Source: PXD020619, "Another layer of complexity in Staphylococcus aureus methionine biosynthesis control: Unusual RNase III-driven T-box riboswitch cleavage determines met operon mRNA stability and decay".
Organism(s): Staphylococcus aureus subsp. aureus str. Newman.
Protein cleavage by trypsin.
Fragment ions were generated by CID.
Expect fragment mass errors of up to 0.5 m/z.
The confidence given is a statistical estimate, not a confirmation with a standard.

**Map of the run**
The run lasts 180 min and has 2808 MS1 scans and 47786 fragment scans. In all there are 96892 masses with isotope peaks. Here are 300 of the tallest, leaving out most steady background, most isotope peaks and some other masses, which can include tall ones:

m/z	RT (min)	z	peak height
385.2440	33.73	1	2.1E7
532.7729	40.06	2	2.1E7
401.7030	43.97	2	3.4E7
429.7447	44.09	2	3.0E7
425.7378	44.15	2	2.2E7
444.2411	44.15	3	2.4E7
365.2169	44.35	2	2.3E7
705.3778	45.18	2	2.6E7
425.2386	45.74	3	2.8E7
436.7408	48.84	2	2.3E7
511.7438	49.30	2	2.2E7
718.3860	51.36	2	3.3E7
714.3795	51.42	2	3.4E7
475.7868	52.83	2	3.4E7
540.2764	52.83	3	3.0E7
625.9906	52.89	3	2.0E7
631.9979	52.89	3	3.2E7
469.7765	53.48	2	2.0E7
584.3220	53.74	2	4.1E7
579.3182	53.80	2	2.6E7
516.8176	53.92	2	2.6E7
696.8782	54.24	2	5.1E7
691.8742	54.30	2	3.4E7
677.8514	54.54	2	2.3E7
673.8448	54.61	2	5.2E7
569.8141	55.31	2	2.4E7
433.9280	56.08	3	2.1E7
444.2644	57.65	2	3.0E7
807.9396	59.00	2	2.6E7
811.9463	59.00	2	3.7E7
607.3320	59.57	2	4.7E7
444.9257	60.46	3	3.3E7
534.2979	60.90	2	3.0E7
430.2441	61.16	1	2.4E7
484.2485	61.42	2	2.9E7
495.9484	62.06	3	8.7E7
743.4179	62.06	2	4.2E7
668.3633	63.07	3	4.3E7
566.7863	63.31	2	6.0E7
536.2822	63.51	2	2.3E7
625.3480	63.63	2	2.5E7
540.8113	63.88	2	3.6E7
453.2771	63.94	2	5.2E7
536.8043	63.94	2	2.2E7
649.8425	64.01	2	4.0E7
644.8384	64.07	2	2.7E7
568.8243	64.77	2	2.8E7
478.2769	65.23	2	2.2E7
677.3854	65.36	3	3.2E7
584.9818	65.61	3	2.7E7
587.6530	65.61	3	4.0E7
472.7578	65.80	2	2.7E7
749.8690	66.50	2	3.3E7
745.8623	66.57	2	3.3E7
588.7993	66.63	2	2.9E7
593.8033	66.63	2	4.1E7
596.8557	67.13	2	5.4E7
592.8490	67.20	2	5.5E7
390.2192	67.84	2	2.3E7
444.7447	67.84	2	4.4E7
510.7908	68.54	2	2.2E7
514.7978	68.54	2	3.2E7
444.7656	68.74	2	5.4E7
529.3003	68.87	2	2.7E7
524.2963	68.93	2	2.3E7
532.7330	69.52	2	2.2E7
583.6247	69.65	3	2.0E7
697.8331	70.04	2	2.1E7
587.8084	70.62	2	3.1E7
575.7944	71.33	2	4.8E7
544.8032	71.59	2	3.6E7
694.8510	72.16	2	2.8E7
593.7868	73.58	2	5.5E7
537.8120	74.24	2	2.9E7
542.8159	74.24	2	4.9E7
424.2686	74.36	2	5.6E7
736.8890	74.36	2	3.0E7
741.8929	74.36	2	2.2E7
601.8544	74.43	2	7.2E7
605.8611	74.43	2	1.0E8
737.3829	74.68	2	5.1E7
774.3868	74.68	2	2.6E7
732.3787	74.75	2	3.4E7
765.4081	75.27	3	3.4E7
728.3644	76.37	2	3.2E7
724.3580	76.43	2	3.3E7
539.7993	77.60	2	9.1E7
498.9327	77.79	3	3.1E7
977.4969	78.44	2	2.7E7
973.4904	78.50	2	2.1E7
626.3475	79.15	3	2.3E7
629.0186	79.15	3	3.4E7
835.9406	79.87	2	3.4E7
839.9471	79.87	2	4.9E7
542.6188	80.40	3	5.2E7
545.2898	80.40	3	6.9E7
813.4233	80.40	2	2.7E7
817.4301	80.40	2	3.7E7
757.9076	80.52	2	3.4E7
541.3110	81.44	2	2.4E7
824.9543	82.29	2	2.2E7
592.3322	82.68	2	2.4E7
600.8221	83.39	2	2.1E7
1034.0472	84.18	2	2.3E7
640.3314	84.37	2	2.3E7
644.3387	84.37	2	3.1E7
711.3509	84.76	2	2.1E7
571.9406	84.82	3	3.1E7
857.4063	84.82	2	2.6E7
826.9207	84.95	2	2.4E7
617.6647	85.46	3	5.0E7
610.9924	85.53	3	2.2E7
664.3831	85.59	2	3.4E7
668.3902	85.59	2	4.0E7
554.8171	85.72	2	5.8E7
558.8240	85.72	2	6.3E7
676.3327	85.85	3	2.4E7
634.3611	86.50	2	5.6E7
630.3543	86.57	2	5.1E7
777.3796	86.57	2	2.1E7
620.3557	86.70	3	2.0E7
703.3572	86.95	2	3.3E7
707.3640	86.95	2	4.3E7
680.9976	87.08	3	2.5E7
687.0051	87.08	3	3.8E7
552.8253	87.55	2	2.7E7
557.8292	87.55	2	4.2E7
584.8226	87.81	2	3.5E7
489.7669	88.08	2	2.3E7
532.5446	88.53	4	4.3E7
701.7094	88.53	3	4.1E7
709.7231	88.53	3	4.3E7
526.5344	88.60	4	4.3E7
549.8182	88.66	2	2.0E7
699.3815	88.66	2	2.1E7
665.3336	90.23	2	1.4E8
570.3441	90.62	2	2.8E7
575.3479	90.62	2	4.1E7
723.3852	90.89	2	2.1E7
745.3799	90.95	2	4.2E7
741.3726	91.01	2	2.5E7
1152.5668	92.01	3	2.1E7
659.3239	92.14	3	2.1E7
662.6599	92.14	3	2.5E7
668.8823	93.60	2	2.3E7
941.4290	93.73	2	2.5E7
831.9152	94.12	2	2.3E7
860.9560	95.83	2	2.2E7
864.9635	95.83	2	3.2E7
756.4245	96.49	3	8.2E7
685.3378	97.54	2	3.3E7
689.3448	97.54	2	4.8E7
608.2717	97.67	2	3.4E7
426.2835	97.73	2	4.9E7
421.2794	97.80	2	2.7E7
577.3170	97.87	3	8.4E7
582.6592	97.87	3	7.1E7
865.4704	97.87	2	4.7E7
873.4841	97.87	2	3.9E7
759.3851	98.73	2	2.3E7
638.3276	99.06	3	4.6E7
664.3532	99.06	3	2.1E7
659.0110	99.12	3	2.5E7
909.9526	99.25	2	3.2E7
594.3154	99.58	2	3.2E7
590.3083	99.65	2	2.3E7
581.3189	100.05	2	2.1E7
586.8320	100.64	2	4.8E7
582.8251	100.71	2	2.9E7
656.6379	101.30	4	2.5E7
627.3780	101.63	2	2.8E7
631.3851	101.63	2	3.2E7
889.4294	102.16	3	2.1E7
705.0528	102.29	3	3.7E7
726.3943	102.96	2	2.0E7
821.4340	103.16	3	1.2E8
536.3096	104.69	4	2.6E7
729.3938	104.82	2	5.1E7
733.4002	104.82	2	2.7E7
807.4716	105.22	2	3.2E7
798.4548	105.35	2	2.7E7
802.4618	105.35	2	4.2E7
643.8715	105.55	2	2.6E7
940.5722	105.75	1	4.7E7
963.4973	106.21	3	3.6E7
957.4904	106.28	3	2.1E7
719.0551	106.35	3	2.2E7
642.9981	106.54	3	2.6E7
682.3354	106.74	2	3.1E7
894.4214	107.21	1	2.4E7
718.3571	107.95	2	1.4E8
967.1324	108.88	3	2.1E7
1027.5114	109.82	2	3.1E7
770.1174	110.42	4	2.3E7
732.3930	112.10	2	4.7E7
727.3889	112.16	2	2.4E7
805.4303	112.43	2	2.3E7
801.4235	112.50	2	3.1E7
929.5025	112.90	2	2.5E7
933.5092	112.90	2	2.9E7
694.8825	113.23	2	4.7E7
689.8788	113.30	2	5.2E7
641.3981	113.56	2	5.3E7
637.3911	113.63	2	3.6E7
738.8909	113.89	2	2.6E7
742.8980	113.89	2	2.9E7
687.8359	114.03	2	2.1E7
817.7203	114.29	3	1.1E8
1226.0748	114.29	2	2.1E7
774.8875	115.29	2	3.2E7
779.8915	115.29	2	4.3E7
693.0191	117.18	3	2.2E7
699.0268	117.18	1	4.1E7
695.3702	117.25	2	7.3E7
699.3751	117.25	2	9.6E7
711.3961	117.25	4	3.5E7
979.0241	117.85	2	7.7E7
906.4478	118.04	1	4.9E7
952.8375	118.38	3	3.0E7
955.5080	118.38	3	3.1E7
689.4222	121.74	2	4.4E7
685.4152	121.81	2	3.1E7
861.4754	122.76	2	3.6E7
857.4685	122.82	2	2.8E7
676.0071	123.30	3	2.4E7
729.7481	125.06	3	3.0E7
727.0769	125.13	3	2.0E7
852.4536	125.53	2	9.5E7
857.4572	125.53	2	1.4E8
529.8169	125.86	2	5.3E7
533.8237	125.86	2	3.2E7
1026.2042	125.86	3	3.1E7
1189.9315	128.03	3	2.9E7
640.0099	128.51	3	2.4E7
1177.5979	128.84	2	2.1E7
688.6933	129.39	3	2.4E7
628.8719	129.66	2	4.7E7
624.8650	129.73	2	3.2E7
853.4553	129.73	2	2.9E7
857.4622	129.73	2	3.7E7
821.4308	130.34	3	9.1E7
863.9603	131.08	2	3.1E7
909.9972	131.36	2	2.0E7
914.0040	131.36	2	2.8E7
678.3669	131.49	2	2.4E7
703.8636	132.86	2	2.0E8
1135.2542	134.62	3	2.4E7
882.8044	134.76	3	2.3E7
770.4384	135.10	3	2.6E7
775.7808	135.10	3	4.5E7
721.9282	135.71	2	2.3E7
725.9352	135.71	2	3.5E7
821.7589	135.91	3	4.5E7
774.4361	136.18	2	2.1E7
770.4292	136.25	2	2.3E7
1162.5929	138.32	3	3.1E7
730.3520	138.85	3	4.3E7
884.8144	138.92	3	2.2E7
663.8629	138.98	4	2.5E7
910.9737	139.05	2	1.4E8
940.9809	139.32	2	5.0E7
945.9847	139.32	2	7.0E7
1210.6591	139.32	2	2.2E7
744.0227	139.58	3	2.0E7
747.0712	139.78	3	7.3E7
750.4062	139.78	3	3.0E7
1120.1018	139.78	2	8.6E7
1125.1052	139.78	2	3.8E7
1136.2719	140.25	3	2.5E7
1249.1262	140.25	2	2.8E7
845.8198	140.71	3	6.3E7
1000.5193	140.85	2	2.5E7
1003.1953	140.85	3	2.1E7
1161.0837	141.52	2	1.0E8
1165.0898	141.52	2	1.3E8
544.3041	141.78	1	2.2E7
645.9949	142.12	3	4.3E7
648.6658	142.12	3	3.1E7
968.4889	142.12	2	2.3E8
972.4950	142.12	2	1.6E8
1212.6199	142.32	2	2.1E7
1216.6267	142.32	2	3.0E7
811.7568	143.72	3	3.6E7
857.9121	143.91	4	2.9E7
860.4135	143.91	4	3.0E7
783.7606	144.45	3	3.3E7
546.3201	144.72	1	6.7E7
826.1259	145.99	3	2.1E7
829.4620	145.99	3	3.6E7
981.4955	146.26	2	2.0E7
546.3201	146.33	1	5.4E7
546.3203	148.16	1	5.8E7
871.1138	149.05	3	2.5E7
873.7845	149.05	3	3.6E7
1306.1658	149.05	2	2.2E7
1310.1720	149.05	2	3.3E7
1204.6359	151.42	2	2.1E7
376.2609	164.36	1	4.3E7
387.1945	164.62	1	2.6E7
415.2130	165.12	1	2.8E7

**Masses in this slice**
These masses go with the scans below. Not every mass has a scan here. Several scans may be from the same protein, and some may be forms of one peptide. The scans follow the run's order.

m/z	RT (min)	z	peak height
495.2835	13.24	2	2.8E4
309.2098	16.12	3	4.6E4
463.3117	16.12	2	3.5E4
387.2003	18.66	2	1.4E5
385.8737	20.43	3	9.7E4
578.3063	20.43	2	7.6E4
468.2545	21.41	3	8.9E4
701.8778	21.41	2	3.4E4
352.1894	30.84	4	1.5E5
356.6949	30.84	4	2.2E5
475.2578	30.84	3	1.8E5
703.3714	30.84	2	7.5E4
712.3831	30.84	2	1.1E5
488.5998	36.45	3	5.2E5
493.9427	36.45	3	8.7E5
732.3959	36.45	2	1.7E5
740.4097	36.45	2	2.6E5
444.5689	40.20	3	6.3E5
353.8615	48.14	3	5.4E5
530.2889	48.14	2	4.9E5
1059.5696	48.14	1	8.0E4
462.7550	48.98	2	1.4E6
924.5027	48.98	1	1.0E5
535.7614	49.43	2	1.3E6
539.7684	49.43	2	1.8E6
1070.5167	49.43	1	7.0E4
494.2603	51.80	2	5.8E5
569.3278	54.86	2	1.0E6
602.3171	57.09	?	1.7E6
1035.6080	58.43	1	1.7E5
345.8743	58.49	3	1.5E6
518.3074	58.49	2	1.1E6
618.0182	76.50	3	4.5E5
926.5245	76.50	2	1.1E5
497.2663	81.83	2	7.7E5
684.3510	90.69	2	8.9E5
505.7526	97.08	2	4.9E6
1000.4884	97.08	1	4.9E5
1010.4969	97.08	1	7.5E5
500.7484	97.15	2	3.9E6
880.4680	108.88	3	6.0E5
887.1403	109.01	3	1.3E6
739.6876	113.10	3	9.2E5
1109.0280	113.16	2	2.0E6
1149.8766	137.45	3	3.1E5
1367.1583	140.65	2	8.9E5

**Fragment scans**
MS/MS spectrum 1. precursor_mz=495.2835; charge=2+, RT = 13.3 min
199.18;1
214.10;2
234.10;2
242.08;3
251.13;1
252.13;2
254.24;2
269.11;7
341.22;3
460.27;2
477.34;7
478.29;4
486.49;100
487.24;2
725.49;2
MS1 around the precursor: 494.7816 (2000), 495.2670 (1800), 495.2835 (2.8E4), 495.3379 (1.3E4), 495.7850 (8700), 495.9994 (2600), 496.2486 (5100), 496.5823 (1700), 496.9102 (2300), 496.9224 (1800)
Leading candidate: no confident match

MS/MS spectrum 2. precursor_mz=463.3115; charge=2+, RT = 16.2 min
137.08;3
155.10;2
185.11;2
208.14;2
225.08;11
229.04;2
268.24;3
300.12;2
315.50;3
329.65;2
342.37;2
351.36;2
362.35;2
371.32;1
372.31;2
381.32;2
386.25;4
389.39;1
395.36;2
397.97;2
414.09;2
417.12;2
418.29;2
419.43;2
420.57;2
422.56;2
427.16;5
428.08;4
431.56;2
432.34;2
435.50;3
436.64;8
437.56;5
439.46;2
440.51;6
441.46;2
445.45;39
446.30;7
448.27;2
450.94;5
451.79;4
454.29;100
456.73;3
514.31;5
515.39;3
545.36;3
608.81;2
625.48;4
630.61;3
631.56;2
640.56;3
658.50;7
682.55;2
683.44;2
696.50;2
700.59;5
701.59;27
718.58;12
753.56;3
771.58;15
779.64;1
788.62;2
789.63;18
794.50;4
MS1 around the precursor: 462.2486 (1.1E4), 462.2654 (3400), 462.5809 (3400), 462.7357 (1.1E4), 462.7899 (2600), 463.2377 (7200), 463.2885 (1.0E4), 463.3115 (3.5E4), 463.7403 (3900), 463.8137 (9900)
Leading candidate: K[Label:13C(6)15N(2)]ASHILIK[Label:13C(6)15N(2)]
Probability: 99%
Other contenders: none in contention
Interpreted peaks: [(268.24, "y2"), (381.32, "y3"), (395.36, "y7(2+)"), (432.34, "b4"), (454.29, "precursor-18(2+)"), (545.36, "b5"), (640.56, "b6-18"), (658.50, "b6"), (700.59, "y6-18"), (701.59, "y6-17"), (718.58, "y6"), (753.56, "b7-18"), (771.58, "b7"), (789.63, "y7")]

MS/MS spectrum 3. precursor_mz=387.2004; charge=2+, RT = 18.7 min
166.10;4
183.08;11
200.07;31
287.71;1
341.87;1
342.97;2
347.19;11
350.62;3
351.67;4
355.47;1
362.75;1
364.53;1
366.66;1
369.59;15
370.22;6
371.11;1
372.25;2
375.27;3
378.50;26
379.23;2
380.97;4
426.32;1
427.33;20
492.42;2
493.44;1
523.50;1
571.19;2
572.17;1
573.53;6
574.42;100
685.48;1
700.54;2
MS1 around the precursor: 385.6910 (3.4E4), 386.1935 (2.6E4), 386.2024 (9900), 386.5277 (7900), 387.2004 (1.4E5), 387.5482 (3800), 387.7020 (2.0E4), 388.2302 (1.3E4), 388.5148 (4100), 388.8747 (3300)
Leading candidate: AQFGGQR[Label:13C(6)15N(4)]
Probability: 99%
Other contenders: none in contention
Interpreted peaks: [(183.08, "b2-17"), (200.07, "b2"), (347.19, "b3"), (351.67, "y6(2+)"), (370.22, "y3"), (371.11, "y3 13C"), (378.50, "precursor-18(2+)"), (427.33, "y4"), (574.42, "y5")]

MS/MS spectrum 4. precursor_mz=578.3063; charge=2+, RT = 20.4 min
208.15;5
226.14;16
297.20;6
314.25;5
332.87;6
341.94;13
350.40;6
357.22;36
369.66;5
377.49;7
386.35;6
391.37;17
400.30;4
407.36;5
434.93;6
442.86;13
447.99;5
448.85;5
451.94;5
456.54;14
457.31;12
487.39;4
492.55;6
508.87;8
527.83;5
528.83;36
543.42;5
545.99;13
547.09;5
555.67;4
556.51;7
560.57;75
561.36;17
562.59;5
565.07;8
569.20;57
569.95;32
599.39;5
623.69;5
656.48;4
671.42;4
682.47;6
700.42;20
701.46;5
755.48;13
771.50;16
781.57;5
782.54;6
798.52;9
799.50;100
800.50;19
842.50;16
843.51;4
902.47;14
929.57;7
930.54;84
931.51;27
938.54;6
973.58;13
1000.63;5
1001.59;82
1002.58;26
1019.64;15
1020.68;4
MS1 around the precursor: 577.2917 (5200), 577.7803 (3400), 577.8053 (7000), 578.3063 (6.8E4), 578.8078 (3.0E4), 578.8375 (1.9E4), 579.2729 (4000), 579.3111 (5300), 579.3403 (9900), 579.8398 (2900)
Leading candidate: FR[Label:13C(6)15N(4)]GNNTVMAK[Label:13C(6)15N(2)]
Probability: 99%
Other contenders: none in contention
Interpreted peaks: [(208.15, "y2-18"), (226.14, "y2"), (297.20, "b2-17"), (314.25, "b2"), (357.22, "y3"), (456.54, "y4"), (569.20, "precursor-18(2+)"), (599.39, "b5"), (671.42, "y6"), (682.47, "b6-18"), (700.42, "b6"), (701.46, "b6 13C"), (771.50, "a7"), (781.57, "b7-18"), (782.54, "b7-17"), (799.50, "b7"), (800.50, "b7 13C"), (842.50, "y8"), (843.51, "y8 13C"), (930.54, "b8"), (931.51, "b8 13C"), (973.58, "a9"), (1001.59, "b9"), (1002.58, "b9 13C")]

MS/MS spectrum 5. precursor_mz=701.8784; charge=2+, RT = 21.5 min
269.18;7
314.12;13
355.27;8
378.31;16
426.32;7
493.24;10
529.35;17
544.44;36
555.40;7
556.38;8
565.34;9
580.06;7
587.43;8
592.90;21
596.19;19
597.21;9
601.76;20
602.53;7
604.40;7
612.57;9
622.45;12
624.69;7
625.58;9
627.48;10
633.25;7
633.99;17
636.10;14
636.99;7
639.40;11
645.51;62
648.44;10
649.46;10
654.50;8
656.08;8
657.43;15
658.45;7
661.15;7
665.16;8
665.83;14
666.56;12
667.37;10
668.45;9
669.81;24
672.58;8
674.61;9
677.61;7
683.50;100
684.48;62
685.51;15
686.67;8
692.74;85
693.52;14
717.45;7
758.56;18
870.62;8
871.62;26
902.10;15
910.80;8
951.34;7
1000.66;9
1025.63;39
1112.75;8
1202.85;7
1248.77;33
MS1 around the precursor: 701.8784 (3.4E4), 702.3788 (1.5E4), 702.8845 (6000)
Leading candidate: ISDSEIK[Label:13C(6)15N(2)]EDSK[Label:13C(6)15N(2)]K[Label:13C(6)15N(2)]
Probability: 99%
Other contenders: none in contention
Interpreted peaks: [(378.31, "y3"), (544.44, "y9(2+)"), (604.40, "y5-18"), (622.45, "y5"), (627.48, "b6-18"), (645.51, "b6 or y11(2+)"), (692.74, "precursor-18(2+)"), (758.56, "y6"), (871.62, "y7"), (1000.66, "y8"), (1025.63, "b9"), (1112.75, "b10"), (1202.85, "y10"), (1248.77, "b11")]

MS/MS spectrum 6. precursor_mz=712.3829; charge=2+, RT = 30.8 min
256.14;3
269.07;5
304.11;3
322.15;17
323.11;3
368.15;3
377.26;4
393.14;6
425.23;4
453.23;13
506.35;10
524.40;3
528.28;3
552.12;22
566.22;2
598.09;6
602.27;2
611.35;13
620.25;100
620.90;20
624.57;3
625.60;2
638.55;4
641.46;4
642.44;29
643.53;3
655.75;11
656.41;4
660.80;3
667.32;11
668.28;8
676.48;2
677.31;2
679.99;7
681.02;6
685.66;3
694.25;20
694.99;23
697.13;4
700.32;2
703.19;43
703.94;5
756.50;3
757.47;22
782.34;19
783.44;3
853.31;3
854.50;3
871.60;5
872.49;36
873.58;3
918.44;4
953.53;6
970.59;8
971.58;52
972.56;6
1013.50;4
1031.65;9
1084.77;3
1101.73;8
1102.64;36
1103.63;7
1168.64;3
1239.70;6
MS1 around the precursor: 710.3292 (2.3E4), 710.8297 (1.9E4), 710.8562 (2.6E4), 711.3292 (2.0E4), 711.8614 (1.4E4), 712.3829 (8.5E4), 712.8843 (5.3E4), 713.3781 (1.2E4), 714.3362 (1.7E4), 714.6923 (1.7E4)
Leading candidate: LAHMVDDK[Label:13C(6)15N(2)]LHAR[Label:13C(6)15N(4)]
Probability: 99%
Other contenders: none in contention
Interpreted peaks: [(256.14, "y2"), (304.11, "b3-18"), (322.15, "b3"), (393.14, "y3"), (425.23, "a4"), (453.23, "b4"), (506.35, "y4"), (524.40, "a5"), (552.12, "y9(2+) or b5"), (611.35, "y10-18(2+) or b11-18(2+)"), (620.25, "y10(2+) or b11(2+)"), (642.44, "y5"), (643.53, "y5 13C"), (655.75, "y11(2+)"), (667.32, "b6"), (703.19, "precursor-18(2+)"), (757.47, "y6"), (782.34, "b7"), (783.44, "b7 13C"), (854.50, "y7-18"), (872.49, "y7"), (873.58, "y7 13C"), (918.44, "b8"), (953.53, "y8-18"), (971.58, "y8"), (972.56, "y8 13C"), (1013.50, "b9-18"), (1031.65, "b9"), (1102.64, "y9"), (1103.63, "y9 13C"), (1168.64, "b10")]

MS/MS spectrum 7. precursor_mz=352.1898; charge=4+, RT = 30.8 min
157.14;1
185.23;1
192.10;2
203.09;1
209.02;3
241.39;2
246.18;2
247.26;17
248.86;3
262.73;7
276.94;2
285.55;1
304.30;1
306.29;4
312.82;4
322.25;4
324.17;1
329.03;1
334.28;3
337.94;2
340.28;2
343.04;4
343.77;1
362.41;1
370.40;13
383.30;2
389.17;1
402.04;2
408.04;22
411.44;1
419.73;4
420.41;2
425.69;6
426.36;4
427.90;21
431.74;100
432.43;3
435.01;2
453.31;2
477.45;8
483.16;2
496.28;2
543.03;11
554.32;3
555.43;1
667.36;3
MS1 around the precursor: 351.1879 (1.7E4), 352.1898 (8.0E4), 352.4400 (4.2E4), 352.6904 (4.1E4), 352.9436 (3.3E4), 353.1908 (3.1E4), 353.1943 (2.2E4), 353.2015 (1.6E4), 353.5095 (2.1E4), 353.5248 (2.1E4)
Leading candidate: LAHMVDDKLHAR
Probability: 99%
Other contenders: none in contention
Interpreted peaks: [(247.26, "y6(3+)"), (248.86, "y4(2+)"), (276.94, "b5(2+)"), (322.25, "b3"), (334.28, "b6(2+)"), (370.40, "y6(2+)"), (383.30, "y3"), (408.04, "y10(3+)"), (427.90, "y7(2+)"), (431.74, "y11(3+)"), (477.45, "y8(2+)"), (543.03, "y9(2+)"), (667.36, "b6")]

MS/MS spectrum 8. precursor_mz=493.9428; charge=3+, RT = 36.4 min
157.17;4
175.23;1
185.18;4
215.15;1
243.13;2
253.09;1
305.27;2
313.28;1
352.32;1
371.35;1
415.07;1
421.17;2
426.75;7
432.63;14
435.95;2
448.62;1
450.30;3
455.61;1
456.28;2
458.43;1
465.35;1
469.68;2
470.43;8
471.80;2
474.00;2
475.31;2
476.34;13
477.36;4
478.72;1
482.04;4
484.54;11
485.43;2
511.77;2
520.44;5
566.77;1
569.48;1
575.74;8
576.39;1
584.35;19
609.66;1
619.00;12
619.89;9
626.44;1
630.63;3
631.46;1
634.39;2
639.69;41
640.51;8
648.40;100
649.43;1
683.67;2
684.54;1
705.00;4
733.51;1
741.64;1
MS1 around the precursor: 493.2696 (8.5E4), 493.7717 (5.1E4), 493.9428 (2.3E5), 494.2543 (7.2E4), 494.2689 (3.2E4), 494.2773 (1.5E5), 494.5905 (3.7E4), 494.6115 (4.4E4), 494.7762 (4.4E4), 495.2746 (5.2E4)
Leading candidate: ALQQQGLTADK[Label:13C(6)15N(2)]YK[Label:13C(6)15N(2)]
Probability: 99%
Other contenders: none in contention
Interpreted peaks: [(185.18, "b2"), (432.63, "y11(3+)"), (470.43, "y12(3+)"), (520.44, "y9(2+)"), (575.74, "y10-18(2+) or y10-17(2+)"), (584.35, "y10(2+)"), (639.69, "y11-18(2+) or y11-17(2+)"), (648.40, "y11(2+)"), (705.00, "y12(2+)")]

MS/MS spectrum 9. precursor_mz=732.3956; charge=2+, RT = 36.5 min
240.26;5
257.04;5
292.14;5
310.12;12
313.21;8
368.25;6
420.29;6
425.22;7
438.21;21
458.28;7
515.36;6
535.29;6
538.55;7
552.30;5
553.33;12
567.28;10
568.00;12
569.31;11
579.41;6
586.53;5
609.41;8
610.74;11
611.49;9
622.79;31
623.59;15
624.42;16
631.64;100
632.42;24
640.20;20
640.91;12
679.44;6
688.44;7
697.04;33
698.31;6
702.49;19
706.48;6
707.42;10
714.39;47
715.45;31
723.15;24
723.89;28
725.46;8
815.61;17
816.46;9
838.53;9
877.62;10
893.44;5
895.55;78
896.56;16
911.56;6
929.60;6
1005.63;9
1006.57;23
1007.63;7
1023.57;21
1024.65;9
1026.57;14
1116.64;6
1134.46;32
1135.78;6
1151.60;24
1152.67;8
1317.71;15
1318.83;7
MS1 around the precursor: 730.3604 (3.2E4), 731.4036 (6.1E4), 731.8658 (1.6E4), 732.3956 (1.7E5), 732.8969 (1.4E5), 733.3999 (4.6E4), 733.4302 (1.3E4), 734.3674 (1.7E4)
Leading candidate: ALQQQGLTADKYK
Probability: 99%
Other contenders: none in contention
Interpreted peaks: [(292.14, "y2-18"), (310.12, "y2"), (313.21, "b3"), (420.29, "y3-18"), (438.21, "y3"), (535.29, "y4-18"), (552.30, "b5-17"), (553.33, "y4"), (567.28, "y10-18(2+)"), (569.31, "b5"), (609.41, "b6-17"), (624.42, "y5"), (631.64, "y11-18(2+)"), (697.04, "y12(2+)"), (707.42, "y6-18"), (725.46, "y6"), (838.53, "y7"), (893.44, "b9-18"), (895.55, "y8"), (896.56, "y8 13C"), (911.56, "b9"), (1005.63, "y9-18"), (1006.57, "y9-17"), (1007.63, "y9-17 13C"), (1023.57, "y9"), (1024.65, "y9 13C"), (1026.57, "b10"), (1151.60, "y10"), (1152.67, "y10 13C"), (1317.71, "b12"), (1318.83, "b12 13C")]

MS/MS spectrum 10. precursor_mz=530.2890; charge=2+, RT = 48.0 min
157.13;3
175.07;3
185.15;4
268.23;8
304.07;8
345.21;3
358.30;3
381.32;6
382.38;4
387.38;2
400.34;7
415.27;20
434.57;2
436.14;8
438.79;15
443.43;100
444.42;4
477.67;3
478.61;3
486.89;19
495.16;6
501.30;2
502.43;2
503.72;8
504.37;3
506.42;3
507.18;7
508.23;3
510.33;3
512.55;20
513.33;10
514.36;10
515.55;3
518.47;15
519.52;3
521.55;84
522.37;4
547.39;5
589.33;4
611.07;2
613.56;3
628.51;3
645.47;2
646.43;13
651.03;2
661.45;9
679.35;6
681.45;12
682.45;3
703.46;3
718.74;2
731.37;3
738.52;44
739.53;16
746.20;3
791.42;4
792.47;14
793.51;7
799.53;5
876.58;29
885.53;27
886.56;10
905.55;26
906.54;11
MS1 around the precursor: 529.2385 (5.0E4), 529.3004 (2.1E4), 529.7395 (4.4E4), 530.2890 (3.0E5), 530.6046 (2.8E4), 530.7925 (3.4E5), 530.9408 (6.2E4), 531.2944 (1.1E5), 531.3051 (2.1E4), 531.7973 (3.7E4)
Leading candidate: SSFGYHIIK[Label:13C(6)15N(2)]
Probability: 99%
Other contenders: none in contention
Interpreted peaks: [(157.13, "b2-18"), (175.07, "b2"), (268.23, "y2"), (381.32, "y3"), (443.43, "y7(2+)"), (486.89, "y8(2+)"), (518.47, "y4"), (519.52, "y4 13C"), (521.55, "precursor-18(2+)"), (679.35, "b6"), (681.45, "y5"), (682.45, "y5 13C"), (738.52, "y6"), (739.53, "y6 13C"), (792.47, "b7"), (793.51, "b7 13C"), (885.53, "y7"), (886.56, "y7 13C"), (905.55, "b8"), (906.54, "b8 13C")]

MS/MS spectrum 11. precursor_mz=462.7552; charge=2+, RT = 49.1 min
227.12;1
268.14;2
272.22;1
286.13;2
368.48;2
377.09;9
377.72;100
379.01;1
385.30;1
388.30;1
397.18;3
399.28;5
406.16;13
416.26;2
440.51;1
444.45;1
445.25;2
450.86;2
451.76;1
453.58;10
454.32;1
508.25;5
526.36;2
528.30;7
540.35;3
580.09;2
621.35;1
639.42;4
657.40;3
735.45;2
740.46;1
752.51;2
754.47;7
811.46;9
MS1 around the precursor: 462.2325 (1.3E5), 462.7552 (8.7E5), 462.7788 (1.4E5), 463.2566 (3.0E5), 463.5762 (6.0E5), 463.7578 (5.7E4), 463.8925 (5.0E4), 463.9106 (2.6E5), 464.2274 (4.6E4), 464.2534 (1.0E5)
Leading candidate: LGPEEITR[Label:13C(6)15N(4)]
Probability: 99%
Other contenders: none in contention
Interpreted peaks: [(286.13, "y2"), (377.72, "y6(2+)"), (397.18, "b4"), (399.28, "y3"), (406.16, "y7(2+)"), (453.58, "precursor-18(2+)"), (508.25, "b5-18"), (528.30, "y4"), (657.40, "y5"), (754.47, "y6"), (811.46, "y7")]

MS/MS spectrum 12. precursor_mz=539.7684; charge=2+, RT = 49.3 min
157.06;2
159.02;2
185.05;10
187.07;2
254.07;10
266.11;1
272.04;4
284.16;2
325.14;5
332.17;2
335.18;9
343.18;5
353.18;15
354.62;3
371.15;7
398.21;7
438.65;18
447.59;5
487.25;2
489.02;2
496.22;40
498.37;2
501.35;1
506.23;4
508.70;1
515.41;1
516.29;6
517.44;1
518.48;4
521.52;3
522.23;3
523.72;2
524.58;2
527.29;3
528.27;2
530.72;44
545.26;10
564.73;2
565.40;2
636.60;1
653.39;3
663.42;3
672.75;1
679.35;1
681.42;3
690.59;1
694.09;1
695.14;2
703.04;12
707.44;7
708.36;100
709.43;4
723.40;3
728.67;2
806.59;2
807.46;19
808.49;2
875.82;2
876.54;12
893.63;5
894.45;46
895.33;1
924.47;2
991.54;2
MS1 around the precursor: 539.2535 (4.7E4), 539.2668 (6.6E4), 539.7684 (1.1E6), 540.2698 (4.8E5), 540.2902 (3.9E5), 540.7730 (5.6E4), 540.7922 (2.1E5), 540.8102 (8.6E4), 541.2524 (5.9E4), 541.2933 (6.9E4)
Leading candidate: SPSVYFNEK[Label:13C(6)15N(2)]
Probability: 99%
Other contenders: none in contention
Interpreted peaks: [(157.06, "a2"), (185.05, "b2"), (254.07, "b3-18"), (272.04, "b3"), (284.16, "y2"), (343.18, "a4"), (353.18, "b4-18"), (354.62, "y5(2+)"), (371.15, "b4"), (398.21, "y3"), (438.65, "y7-18(2+)"), (496.22, "y8(2+)"), (506.23, "a5"), (516.29, "b5-18"), (517.44, "b5-18 13C"), (527.29, "y4-18"), (530.72, "precursor-18(2+)"), (545.26, "y4"), (653.39, "a6"), (663.42, "b6-18"), (681.42, "b6"), (708.36, "y5"), (709.43, "y5 13C"), (807.46, "y6"), (808.49, "y6 13C"), (894.45, "y7"), (895.33, "y7 13C"), (924.47, "b8")]

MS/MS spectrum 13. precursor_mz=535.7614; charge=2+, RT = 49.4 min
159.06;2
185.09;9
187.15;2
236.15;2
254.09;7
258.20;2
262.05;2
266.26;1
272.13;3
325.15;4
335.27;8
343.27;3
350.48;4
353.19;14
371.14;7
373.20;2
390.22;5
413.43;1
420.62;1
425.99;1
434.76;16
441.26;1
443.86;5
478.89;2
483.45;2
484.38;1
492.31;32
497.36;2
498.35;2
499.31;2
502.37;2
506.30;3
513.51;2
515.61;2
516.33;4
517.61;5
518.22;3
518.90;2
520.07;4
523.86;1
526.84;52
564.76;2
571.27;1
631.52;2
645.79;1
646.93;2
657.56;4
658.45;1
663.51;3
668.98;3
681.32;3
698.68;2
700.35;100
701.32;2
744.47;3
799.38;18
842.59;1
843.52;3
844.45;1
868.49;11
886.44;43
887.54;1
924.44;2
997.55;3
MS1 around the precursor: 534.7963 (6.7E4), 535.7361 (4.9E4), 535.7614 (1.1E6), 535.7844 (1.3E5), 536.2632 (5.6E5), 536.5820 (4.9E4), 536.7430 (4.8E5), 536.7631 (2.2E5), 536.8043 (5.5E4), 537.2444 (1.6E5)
Relative to scan 12, this peptide measures about 8.01 Da lighter. The peaks in common include that scan's b2, b3, b4, b6 and b8. Moved by the same mass, divided by the ion's charge: scan 12's y3 to 390.22, y5 to 700.35, y6 to 799.38, y7 to 886.44, y8(2+) to 492.31.
Leading candidate: SPSVYFNEK
Probability: 99%
Other contenders: none in contention
Interpreted peaks: [(185.09, "b2"), (254.09, "b3-18"), (272.13, "b3"), (343.27, "a4"), (353.19, "b4-18"), (371.14, "b4"), (390.22, "y3"), (434.76, "y7-18(2+)"), (443.86, "y7(2+)"), (492.31, "y8(2+)"), (506.30, "a5"), (516.33, "b5-18"), (526.84, "precursor-18(2+)"), (681.32, "b6"), (700.35, "y5"), (701.32, "y5 13C"), (799.38, "y6"), (868.49, "y7-18"), (886.44, "y7"), (887.54, "y7 13C"), (924.44, "b8")]

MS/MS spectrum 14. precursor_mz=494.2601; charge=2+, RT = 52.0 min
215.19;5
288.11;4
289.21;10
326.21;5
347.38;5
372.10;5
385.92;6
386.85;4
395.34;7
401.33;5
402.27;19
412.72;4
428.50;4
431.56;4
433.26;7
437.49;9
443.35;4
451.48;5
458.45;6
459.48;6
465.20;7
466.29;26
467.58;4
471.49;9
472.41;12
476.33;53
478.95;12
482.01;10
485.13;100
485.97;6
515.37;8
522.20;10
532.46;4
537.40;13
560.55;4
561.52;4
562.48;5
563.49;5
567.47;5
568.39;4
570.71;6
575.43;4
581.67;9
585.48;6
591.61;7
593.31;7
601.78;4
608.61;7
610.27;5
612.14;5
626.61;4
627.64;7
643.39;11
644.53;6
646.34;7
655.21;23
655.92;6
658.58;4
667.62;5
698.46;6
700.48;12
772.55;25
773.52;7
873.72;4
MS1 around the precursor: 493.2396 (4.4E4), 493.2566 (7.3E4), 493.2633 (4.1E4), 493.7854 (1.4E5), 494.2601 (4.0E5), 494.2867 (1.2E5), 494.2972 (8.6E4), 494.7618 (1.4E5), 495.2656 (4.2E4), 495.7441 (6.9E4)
Leading candidate: DATYAAPLR[Label:13C(6)15N(4)]
Probability: 99%
Other contenders: none in contention
Interpreted peaks: [(288.11, "b3"), (395.34, "y3"), (433.26, "b4-18"), (466.29, "y4"), (485.13, "precursor-18(2+)"), (522.20, "b5"), (537.40, "y5"), (593.31, "b6"), (700.48, "y6")]

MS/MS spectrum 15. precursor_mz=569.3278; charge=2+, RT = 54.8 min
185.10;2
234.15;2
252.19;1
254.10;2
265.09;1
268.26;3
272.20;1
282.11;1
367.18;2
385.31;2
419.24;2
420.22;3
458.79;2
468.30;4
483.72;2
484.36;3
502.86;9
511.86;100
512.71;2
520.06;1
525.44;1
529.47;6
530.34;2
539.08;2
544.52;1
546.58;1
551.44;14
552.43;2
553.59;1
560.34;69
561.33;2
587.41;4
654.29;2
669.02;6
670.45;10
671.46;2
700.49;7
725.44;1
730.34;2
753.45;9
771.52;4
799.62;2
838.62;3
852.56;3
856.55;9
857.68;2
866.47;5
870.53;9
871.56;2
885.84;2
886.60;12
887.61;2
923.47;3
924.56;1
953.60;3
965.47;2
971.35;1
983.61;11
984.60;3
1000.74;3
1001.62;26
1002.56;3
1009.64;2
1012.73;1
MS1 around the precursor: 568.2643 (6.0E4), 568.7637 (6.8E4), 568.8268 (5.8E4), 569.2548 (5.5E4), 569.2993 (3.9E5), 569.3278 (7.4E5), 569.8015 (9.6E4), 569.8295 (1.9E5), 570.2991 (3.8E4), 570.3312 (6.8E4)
Leading candidate: K[Label:13C(6)15N(2)]DGELGYVLK[Label:13C(6)15N(2)]
Probability: 99%
Other contenders: none in contention
Interpreted peaks: [(234.15, "b2-18"), (268.26, "y2"), (420.22, "b4-18"), (551.44, "b5"), (552.43, "b5 13C"), (560.34, "precursor-18(2+)"), (587.41, "y5"), (700.49, "y6"), (753.45, "b7-18"), (771.52, "b7"), (852.56, "b8-18"), (870.53, "b8"), (871.56, "b8 13C"), (886.60, "y8"), (887.61, "y8 13C"), (983.61, "b9"), (1001.62, "y9"), (1002.56, "y9 13C")]

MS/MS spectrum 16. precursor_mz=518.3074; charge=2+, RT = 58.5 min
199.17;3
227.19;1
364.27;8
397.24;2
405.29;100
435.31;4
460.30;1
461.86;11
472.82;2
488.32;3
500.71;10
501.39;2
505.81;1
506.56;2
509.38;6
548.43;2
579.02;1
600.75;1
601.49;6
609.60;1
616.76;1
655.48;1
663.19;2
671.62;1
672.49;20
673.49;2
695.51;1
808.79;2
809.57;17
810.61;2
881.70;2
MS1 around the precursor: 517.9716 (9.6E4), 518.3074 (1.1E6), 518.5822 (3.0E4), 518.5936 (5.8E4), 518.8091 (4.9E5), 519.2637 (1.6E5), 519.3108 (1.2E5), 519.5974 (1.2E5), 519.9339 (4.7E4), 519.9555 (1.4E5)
Leading candidate: LLHAIFGEK[Label:13C(6)15N(2)]
Probability: 99%
Other contenders: none in contention
Interpreted peaks: [(199.17, "a2"), (364.27, "b3"), (405.29, "y7(2+)"), (435.31, "b4"), (461.86, "y8(2+)"), (488.32, "y4"), (509.38, "precursor-18(2+)"), (548.43, "b5"), (601.49, "y5"), (672.49, "y6"), (673.49, "y6 13C"), (695.51, "b6"), (809.57, "y7"), (810.61, "y7 13C")]

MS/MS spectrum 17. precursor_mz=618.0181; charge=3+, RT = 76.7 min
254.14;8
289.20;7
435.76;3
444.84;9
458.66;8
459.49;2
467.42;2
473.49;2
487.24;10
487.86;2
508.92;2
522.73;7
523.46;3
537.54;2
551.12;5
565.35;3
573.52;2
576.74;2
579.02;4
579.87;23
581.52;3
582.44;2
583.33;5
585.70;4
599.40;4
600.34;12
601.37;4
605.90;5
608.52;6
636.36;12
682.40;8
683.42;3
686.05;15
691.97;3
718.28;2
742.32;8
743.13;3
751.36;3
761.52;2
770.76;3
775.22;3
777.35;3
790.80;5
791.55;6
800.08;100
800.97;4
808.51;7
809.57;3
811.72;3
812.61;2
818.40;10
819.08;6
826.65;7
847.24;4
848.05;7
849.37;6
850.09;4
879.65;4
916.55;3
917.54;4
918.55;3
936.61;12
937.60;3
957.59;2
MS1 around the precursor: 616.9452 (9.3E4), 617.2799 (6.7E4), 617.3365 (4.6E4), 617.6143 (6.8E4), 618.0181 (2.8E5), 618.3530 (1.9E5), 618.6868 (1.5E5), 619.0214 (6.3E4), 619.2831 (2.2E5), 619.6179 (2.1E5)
Leading candidate: DTSLR[Label:13C(6)15N(4)]VPHGAGGIVLDVK[Label:13C(6)15N(2)]
Probability: 99%
Other contenders: none in contention
Interpreted peaks: [(254.14, "y2"), (487.24, "b9(2+)"), (579.87, "b12(2+) or y17(3+)"), (581.52, "y5"), (583.33, "b5"), (636.36, "b13(2+)"), (682.40, "b6"), (683.42, "b6 13C"), (686.05, "b14(2+)"), (742.32, "b15(2+)"), (800.08, "b16(2+)"), (808.51, "y8"), (809.57, "y8 13C"), (818.40, "y16(2+)"), (879.65, "y9"), (916.55, "b8"), (936.61, "y10"), (937.60, "y10 13C")]

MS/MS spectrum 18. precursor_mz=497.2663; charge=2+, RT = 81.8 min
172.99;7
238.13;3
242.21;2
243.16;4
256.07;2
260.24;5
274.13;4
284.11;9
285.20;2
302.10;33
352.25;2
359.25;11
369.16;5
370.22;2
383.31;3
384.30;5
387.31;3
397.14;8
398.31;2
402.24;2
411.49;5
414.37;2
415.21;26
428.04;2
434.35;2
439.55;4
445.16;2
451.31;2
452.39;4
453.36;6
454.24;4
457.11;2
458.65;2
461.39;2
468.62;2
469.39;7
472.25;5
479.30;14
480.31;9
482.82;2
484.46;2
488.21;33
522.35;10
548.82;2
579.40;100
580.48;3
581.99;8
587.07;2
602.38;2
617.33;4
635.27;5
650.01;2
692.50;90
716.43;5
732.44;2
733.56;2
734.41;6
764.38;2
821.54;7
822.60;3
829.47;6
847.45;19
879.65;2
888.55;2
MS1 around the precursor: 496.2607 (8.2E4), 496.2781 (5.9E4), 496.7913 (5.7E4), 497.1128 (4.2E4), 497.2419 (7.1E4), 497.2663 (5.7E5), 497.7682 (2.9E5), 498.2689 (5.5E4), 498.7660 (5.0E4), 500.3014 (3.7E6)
Leading candidate: DGELGYVLK
Probability: 99%
Other contenders: none in contention
Interpreted peaks: [(172.99, "b2"), (243.16, "y2-17"), (260.24, "y2"), (274.13, "a3"), (284.11, "b3-18"), (302.10, "b3"), (359.25, "y3"), (397.14, "b4-18"), (398.31, "b4-18 13C"), (415.21, "b4"), (472.25, "b5"), (488.21, "precursor-18(2+)"), (522.35, "y4"), (579.40, "y5"), (580.48, "y5 13C"), (617.33, "b6-18"), (635.27, "b6"), (692.50, "y6"), (716.43, "b7-18"), (734.41, "b7"), (821.54, "y7"), (822.60, "y7 13C"), (829.47, "b8-18"), (847.45, "b8")]

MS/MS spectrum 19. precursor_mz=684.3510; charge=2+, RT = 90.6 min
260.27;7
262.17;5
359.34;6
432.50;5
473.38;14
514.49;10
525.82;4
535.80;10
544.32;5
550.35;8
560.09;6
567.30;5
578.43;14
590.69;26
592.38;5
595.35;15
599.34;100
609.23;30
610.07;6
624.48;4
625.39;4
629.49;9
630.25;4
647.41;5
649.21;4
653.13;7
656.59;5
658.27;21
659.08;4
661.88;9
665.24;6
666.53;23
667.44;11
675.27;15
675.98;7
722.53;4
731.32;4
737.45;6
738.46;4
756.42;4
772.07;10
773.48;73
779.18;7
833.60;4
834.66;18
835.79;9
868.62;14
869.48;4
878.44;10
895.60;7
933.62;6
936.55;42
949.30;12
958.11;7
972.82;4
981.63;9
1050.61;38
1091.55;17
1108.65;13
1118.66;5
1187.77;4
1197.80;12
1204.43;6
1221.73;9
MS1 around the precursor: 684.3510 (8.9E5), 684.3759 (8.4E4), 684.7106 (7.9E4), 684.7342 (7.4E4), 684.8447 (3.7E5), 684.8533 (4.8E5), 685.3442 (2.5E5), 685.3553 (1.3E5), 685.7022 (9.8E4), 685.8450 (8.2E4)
Leading candidate: GIFNYDNANVLK
Probability: 99%
Other contenders: none in contention
Interpreted peaks: [(260.27, "y2"), (359.34, "y3"), (473.38, "y4"), (525.82, "y9(2+)"), (544.32, "y5"), (567.30, "a5"), (578.43, "b5-17"), (595.35, "b5"), (599.34, "y10(2+)"), (675.27, "precursor-18(2+)"), (756.42, "y7-17"), (773.48, "y7"), (878.44, "b8-17"), (895.60, "b8"), (936.55, "y8"), (1050.61, "y9"), (1091.55, "b10-17"), (1108.65, "b10"), (1197.80, "y10"), (1221.73, "b11")]

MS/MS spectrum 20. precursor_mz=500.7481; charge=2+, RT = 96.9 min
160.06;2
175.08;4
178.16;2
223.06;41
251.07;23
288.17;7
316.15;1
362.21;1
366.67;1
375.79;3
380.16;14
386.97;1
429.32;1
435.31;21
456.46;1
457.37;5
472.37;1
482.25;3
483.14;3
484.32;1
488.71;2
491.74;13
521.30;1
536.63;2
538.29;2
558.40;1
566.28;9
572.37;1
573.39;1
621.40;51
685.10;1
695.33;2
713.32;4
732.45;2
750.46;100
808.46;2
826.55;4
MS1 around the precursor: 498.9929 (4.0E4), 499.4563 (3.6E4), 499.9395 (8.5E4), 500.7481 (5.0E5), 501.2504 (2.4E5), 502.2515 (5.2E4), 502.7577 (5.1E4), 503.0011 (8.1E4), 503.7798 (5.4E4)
Leading candidate: SYEWFLR
Probability: 99%
Other contenders: none in contention
Interpreted peaks: [(175.08, "y1"), (223.06, "a2"), (251.07, "b2"), (288.17, "y2"), (375.79, "y5(2+)"), (380.16, "b3"), (435.31, "y3"), (457.37, "y6(2+)"), (491.74, "precursor-18(2+)"), (566.28, "b4"), (621.40, "y4"), (713.32, "b5"), (750.46, "y5"), (826.55, "b6")]

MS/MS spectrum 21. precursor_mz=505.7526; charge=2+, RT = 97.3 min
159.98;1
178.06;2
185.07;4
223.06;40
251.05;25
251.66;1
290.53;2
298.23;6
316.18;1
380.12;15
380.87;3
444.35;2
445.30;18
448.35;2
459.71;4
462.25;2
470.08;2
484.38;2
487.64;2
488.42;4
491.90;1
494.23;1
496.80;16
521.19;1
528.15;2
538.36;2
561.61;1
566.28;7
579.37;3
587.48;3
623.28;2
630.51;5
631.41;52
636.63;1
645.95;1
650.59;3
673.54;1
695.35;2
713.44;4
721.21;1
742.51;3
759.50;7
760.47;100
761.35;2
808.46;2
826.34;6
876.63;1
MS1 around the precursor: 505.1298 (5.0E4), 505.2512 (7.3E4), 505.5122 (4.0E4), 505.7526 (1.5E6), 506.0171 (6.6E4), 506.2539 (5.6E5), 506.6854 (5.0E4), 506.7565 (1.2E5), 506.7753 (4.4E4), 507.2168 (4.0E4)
Relative to scan 20, the neutral mass is about 10.01 Da heavier. Shared peaks include that scan's b2, b3, b4, b5 and b6. Shifted by that mass: that scan's y1 to 185.07, y2 to 298.23, y3 to 445.30, y4 to 631.41, y5 to 760.47.
Leading candidate: SYEWFLR[Label:13C(6)15N(4)]
Probability: 99%
Other contenders: none in contention
Interpreted peaks: [(185.07, "y1"), (223.06, "a2"), (251.05, "b2"), (298.23, "y2"), (380.12, "b3"), (380.87, "y5(2+)"), (445.30, "y3"), (496.80, "precursor-18(2+)"), (566.28, "b4"), (631.41, "y4"), (695.35, "b5-18"), (713.44, "b5"), (742.51, "y5-18"), (760.47, "y5"), (761.35, "y5 13C"), (826.34, "b6")]

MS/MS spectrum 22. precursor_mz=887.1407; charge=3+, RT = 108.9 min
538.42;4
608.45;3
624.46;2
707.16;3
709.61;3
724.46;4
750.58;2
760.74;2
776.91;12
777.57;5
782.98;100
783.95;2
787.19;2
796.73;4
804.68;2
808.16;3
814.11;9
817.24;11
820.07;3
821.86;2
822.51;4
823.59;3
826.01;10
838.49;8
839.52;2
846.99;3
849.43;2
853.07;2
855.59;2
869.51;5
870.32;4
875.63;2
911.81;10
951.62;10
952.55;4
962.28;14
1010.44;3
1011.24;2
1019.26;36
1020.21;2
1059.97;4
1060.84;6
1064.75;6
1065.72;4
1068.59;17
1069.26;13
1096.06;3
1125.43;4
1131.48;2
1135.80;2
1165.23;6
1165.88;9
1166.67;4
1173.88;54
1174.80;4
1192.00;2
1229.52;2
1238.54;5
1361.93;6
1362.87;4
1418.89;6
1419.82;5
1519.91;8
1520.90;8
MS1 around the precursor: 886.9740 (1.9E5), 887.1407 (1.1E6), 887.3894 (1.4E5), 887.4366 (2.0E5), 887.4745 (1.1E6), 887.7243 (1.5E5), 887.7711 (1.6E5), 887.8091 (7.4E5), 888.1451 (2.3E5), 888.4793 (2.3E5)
Leading candidate: LAEPIVNTETGEIVVEEGTVLDR[Label:13C(6)15N(4)]R[Label:13C(6)15N(4)]
Probability: 85%
Other contenders: none in contention
Interpreted peaks: [(776.91, "y21-18(3+)"), (782.98, "y21(3+)"), (796.73, "y14(2+)"), (826.01, "y22(3+)"), (838.49, "b8"), (839.52, "b8 13C"), (846.99, "y15(2+)"), (911.81, "y16(2+)"), (962.28, "y17(2+)"), (1019.26, "y18(2+)"), (1068.59, "b10 or y19(2+)"), (1173.88, "y21(2+)")]

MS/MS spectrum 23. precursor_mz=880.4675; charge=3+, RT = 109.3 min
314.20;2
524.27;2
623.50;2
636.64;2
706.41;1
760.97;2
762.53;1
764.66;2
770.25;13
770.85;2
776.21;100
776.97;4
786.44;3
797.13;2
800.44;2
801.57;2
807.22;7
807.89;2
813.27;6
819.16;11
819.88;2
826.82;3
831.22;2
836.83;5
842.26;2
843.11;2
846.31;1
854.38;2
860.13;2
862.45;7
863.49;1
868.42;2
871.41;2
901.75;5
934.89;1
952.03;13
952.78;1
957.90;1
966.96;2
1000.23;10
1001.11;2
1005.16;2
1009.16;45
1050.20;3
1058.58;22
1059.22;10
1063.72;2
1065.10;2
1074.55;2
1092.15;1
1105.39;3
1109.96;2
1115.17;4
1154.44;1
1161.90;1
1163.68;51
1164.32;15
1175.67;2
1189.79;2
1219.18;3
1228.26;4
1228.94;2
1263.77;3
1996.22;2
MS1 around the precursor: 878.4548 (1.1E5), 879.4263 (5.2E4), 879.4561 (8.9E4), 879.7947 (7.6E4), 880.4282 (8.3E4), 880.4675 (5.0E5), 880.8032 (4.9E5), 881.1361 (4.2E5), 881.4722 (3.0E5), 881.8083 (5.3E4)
Against scan 22, the neutral mass is about 20.02 Da lighter. Moved by the same mass, divided by the ion's charge: scan 22's y14(2+) to 786.44, y16(2+) to 901.75, y17(2+) to 952.03, y18(2+) to 1009.16, y21(2+) to 1163.68.
Leading candidate: LAEPIVNTETGEIVVEEGTVLDRR
Probability: 99%
Other contenders: none in contention
Interpreted peaks: [(623.50, "b6"), (770.25, "y21-18(3+)"), (776.21, "y21(3+)"), (786.44, "y14(2+)"), (819.16, "y22(3+)"), (843.11, "y23(3+)"), (901.75, "y16(2+)"), (952.03, "y17(2+)"), (1000.23, "y18-18(2+)"), (1009.16, "y18(2+)"), (1058.58, "y19(2+)"), (1115.17, "y20(2+)"), (1163.68, "y21(2+)"), (1219.18, "y22-18(2+)"), (1228.26, "y22(2+)"), (1263.77, "y23(2+)")]

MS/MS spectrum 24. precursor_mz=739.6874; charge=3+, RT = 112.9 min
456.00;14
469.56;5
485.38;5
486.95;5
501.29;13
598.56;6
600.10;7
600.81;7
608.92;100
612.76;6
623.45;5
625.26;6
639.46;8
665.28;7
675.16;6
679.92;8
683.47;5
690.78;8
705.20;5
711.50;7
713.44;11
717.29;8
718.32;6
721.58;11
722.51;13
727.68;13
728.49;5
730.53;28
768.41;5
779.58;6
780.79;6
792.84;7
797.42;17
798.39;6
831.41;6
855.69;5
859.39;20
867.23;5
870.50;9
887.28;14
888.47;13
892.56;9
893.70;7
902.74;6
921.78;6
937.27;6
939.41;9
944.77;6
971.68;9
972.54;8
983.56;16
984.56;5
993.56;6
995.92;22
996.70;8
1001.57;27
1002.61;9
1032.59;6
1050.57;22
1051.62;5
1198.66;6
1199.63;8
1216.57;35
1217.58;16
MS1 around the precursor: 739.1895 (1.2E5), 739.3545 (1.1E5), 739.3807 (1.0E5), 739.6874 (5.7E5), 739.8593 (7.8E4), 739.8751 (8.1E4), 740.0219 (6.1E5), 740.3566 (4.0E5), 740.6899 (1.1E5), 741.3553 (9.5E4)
Leading candidate: QVVSAATAC[Carbamidomethyl]IPFLENDDSNR[Label:13C(6)15N(4)]
Probability: 99%
Other contenders: none in contention
Interpreted peaks: [(485.38, "b5"), (501.29, "y4"), (608.92, "y10(2+)"), (623.45, "b12(2+)"), (639.46, "b7-18"), (665.28, "y11(2+)"), (679.92, "b13(2+)"), (831.41, "y14(2+)"), (859.39, "y7"), (870.50, "b9-18"), (983.56, "b10-18"), (995.92, "y18(2+)"), (1001.57, "b10"), (1002.61, "b10 13C"), (1216.57, "y10"), (1217.58, "y10 13C")]

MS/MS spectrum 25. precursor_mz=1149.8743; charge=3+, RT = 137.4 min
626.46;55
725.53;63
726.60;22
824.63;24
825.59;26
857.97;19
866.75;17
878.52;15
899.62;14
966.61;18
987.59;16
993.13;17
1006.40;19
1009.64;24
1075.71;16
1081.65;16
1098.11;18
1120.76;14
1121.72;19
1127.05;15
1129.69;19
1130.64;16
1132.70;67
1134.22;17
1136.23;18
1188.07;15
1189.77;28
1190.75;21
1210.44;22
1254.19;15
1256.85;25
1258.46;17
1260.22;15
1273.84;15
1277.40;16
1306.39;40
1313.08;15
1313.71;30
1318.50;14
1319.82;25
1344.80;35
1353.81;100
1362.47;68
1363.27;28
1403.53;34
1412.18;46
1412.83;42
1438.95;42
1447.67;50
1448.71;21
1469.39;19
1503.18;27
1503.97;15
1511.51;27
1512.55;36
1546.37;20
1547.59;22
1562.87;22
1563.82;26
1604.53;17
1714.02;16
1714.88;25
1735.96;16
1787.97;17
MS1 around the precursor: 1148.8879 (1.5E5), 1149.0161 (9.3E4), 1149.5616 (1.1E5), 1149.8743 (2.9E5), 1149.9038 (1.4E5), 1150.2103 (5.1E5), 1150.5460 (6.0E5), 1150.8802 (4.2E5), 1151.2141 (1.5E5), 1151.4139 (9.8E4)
Leading candidate: VDLDTHAITDQIDYLTADEEDSYVVAQANSK[Label:13C(6)15N(2)]
Probability: 99%
Other contenders: none in contention
Interpreted peaks: [(626.46, "y6"), (725.53, "y7"), (726.60, "y7 13C"), (824.63, "y8"), (966.61, "b9"), (987.59, "y9"), (1006.40, "y18(2+)"), (1081.65, "b10"), (1189.77, "y11"), (1190.75, "y11 13C"), (1362.47, "b24(2+)"), (1511.51, "b27(2+)"), (1562.87, "y14"), (1563.82, "y14 13C"), (1714.02, "b15")]

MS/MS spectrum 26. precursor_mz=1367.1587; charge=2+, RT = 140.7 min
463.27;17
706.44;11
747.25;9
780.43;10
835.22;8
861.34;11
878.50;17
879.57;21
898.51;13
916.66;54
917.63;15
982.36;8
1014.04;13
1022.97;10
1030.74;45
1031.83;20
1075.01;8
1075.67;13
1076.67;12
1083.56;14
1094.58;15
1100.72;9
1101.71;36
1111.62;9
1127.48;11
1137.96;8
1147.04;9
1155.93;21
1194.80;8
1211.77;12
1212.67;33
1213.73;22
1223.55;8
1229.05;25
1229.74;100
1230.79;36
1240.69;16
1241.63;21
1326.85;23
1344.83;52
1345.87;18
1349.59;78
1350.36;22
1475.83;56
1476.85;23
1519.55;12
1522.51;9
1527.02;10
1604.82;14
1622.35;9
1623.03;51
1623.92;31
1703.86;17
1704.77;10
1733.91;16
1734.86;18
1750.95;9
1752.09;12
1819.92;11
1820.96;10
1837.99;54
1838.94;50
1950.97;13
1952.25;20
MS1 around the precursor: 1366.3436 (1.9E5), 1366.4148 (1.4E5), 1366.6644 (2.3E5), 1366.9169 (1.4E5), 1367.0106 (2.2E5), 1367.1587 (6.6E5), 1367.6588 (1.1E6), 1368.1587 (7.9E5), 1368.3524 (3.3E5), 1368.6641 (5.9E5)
Leading candidate: EFFGSSQLSQFMDQANPLAELTHK[Label:13C(6)15N(2)]
Probability: 99%
Other contenders: none in contention
Interpreted peaks: [(463.27, "b4-18"), (706.44, "y6"), (878.50, "b8-18"), (879.57, "b8-17"), (916.66, "y8"), (917.63, "y8 13C"), (1030.74, "y9"), (1031.83, "y9 13C"), (1083.56, "a10 or y19(2+)"), (1094.58, "b10-17"), (1101.71, "y10"), (1111.62, "b10"), (1155.93, "y21(2+)"), (1211.77, "y11-18"), (1229.74, "y11"), (1230.79, "y11 13C"), (1240.69, "b11-18"), (1241.63, "b11-17"), (1326.85, "y12-18"), (1344.83, "y12"), (1345.87, "y12 13C"), (1475.83, "y13"), (1476.85, "y13 13C"), (1604.82, "a14 or y14-18"), (1623.03, "y14"), (1623.92, "y14 13C"), (1703.86, "b15"), (1704.77, "b15 13C"), (1733.91, "y15-17"), (1734.86, "y15-17 13C"), (1750.95, "y15"), (1752.09, "y15 13C"), (1819.92, "y16-18"), (1837.99, "y16"), (1838.94, "y16 13C"), (1950.97, "y17")]

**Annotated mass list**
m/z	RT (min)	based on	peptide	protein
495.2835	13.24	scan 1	unknown	-
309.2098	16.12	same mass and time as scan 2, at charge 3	K[Label:13C(6)15N(2)]ASHILIK[Label:13C(6)15N(2)]	prsA
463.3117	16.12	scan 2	K[Label:13C(6)15N(2)]ASHILIK[Label:13C(6)15N(2)]	prsA
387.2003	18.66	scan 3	AQFGGQR[Label:13C(6)15N(4)]	rpoB
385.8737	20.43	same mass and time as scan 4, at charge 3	FR[Label:13C(6)15N(4)]GNNTVMAK[Label:13C(6)15N(2)]	rpoB
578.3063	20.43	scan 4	FR[Label:13C(6)15N(4)]GNNTVMAK[Label:13C(6)15N(2)]	rpoB
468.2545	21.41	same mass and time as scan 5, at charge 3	ISDSEIK[Label:13C(6)15N(2)]EDSK[Label:13C(6)15N(2)]K[Label:13C(6)15N(2)]	prsA
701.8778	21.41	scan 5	ISDSEIK[Label:13C(6)15N(2)]EDSK[Label:13C(6)15N(2)]K[Label:13C(6)15N(2)]	prsA
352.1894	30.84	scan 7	LAHMVDDKLHAR	rpoB
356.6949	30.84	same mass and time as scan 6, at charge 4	LAHMVDDK[Label:13C(6)15N(2)]LHAR[Label:13C(6)15N(4)]	rpoB
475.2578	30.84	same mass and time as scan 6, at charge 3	LAHMVDDK[Label:13C(6)15N(2)]LHAR[Label:13C(6)15N(4)]	rpoB
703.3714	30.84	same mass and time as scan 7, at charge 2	LAHMVDDKLHAR	rpoB
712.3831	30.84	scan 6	LAHMVDDK[Label:13C(6)15N(2)]LHAR[Label:13C(6)15N(4)]	rpoB
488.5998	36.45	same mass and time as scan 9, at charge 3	ALQQQGLTADKYK	prsA
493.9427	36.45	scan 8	ALQQQGLTADK[Label:13C(6)15N(2)]YK[Label:13C(6)15N(2)]	prsA
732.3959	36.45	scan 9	ALQQQGLTADKYK	prsA
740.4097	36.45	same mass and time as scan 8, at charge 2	ALQQQGLTADK[Label:13C(6)15N(2)]YK[Label:13C(6)15N(2)]	prsA
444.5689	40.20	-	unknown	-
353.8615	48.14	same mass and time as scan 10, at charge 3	SSFGYHIIK[Label:13C(6)15N(2)]	prsA
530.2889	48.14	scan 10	SSFGYHIIK[Label:13C(6)15N(2)]	prsA
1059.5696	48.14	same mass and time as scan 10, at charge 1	SSFGYHIIK[Label:13C(6)15N(2)]	prsA
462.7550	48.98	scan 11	LGPEEITR[Label:13C(6)15N(4)]	rpoB
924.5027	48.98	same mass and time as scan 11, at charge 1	LGPEEITR[Label:13C(6)15N(4)]	rpoB
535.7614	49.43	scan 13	SPSVYFNEK	rpoB
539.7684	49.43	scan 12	SPSVYFNEK[Label:13C(6)15N(2)]	rpoB
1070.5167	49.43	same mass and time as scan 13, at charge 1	SPSVYFNEK	rpoB
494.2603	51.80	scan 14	DATYAAPLR[Label:13C(6)15N(4)]	rpoB
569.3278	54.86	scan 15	K[Label:13C(6)15N(2)]DGELGYVLK[Label:13C(6)15N(2)]	prsA
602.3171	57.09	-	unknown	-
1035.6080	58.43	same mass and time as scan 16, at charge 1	LLHAIFGEK[Label:13C(6)15N(2)]	rpoB
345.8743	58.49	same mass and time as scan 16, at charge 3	LLHAIFGEK[Label:13C(6)15N(2)]	rpoB
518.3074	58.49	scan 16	LLHAIFGEK[Label:13C(6)15N(2)]	rpoB
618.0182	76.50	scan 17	DTSLR[Label:13C(6)15N(4)]VPHGAGGIVLDVK[Label:13C(6)15N(2)]	rpoB
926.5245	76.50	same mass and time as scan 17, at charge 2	DTSLR[Label:13C(6)15N(4)]VPHGAGGIVLDVK[Label:13C(6)15N(2)]	rpoB
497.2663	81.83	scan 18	DGELGYVLK	prsA
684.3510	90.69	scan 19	GIFNYDNANVLK	Uncharacterized protein (A0A0H3KC02)
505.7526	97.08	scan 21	SYEWFLR[Label:13C(6)15N(4)]	rpoB
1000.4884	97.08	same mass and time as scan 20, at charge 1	SYEWFLR	rpoB
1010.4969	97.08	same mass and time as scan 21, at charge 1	SYEWFLR[Label:13C(6)15N(4)]	rpoB
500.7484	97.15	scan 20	SYEWFLR	rpoB
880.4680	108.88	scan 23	LAEPIVNTETGEIVVEEGTVLDRR	rpoB
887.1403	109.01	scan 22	LAEPIVNTETGEIVVEEGTVLDR[Label:13C(6)15N(4)]R[Label:13C(6)15N(4)]	rpoB
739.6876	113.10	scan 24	QVVSAATAC[Carbamidomethyl]IPFLENDDSNR[Label:13C(6)15N(4)]	rpoB
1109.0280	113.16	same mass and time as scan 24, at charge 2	QVVSAATAC[Carbamidomethyl]IPFLENDDSNR[Label:13C(6)15N(4)]	rpoB
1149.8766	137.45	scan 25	VDLDTHAITDQIDYLTADEEDSYVVAQANSK[Label:13C(6)15N(2)]	rpoB
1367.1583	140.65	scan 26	EFFGSSQLSQFMDQANPLAELTHK[Label:13C(6)15N(2)]	rpoB

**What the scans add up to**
- Scans 2, 5, 8, 9, 10, 15 and 18: 6 peptides of Foldase protein PrsA (prsA, A6QI23). These scans cover residues 101-113, 132-150, 200-209 and 234-242 of its 320 residues.
- Scans 3, 4, 6, 7, 11, 12, 13, 14, 16, 17, 20, 21, 22, 23, 24, 25 and 26: 13 peptides of DNA-directed RNA polymerase subunit beta (rpoB, A6QEJ4). These scans cover residues 36-42, 85-93, 141-149, 290-313, 459-482, 549-579, 595-604, 616-635, 803-810, 859-867, 873-890, 1040-1051 and 1068-1074 of its 1183 residues.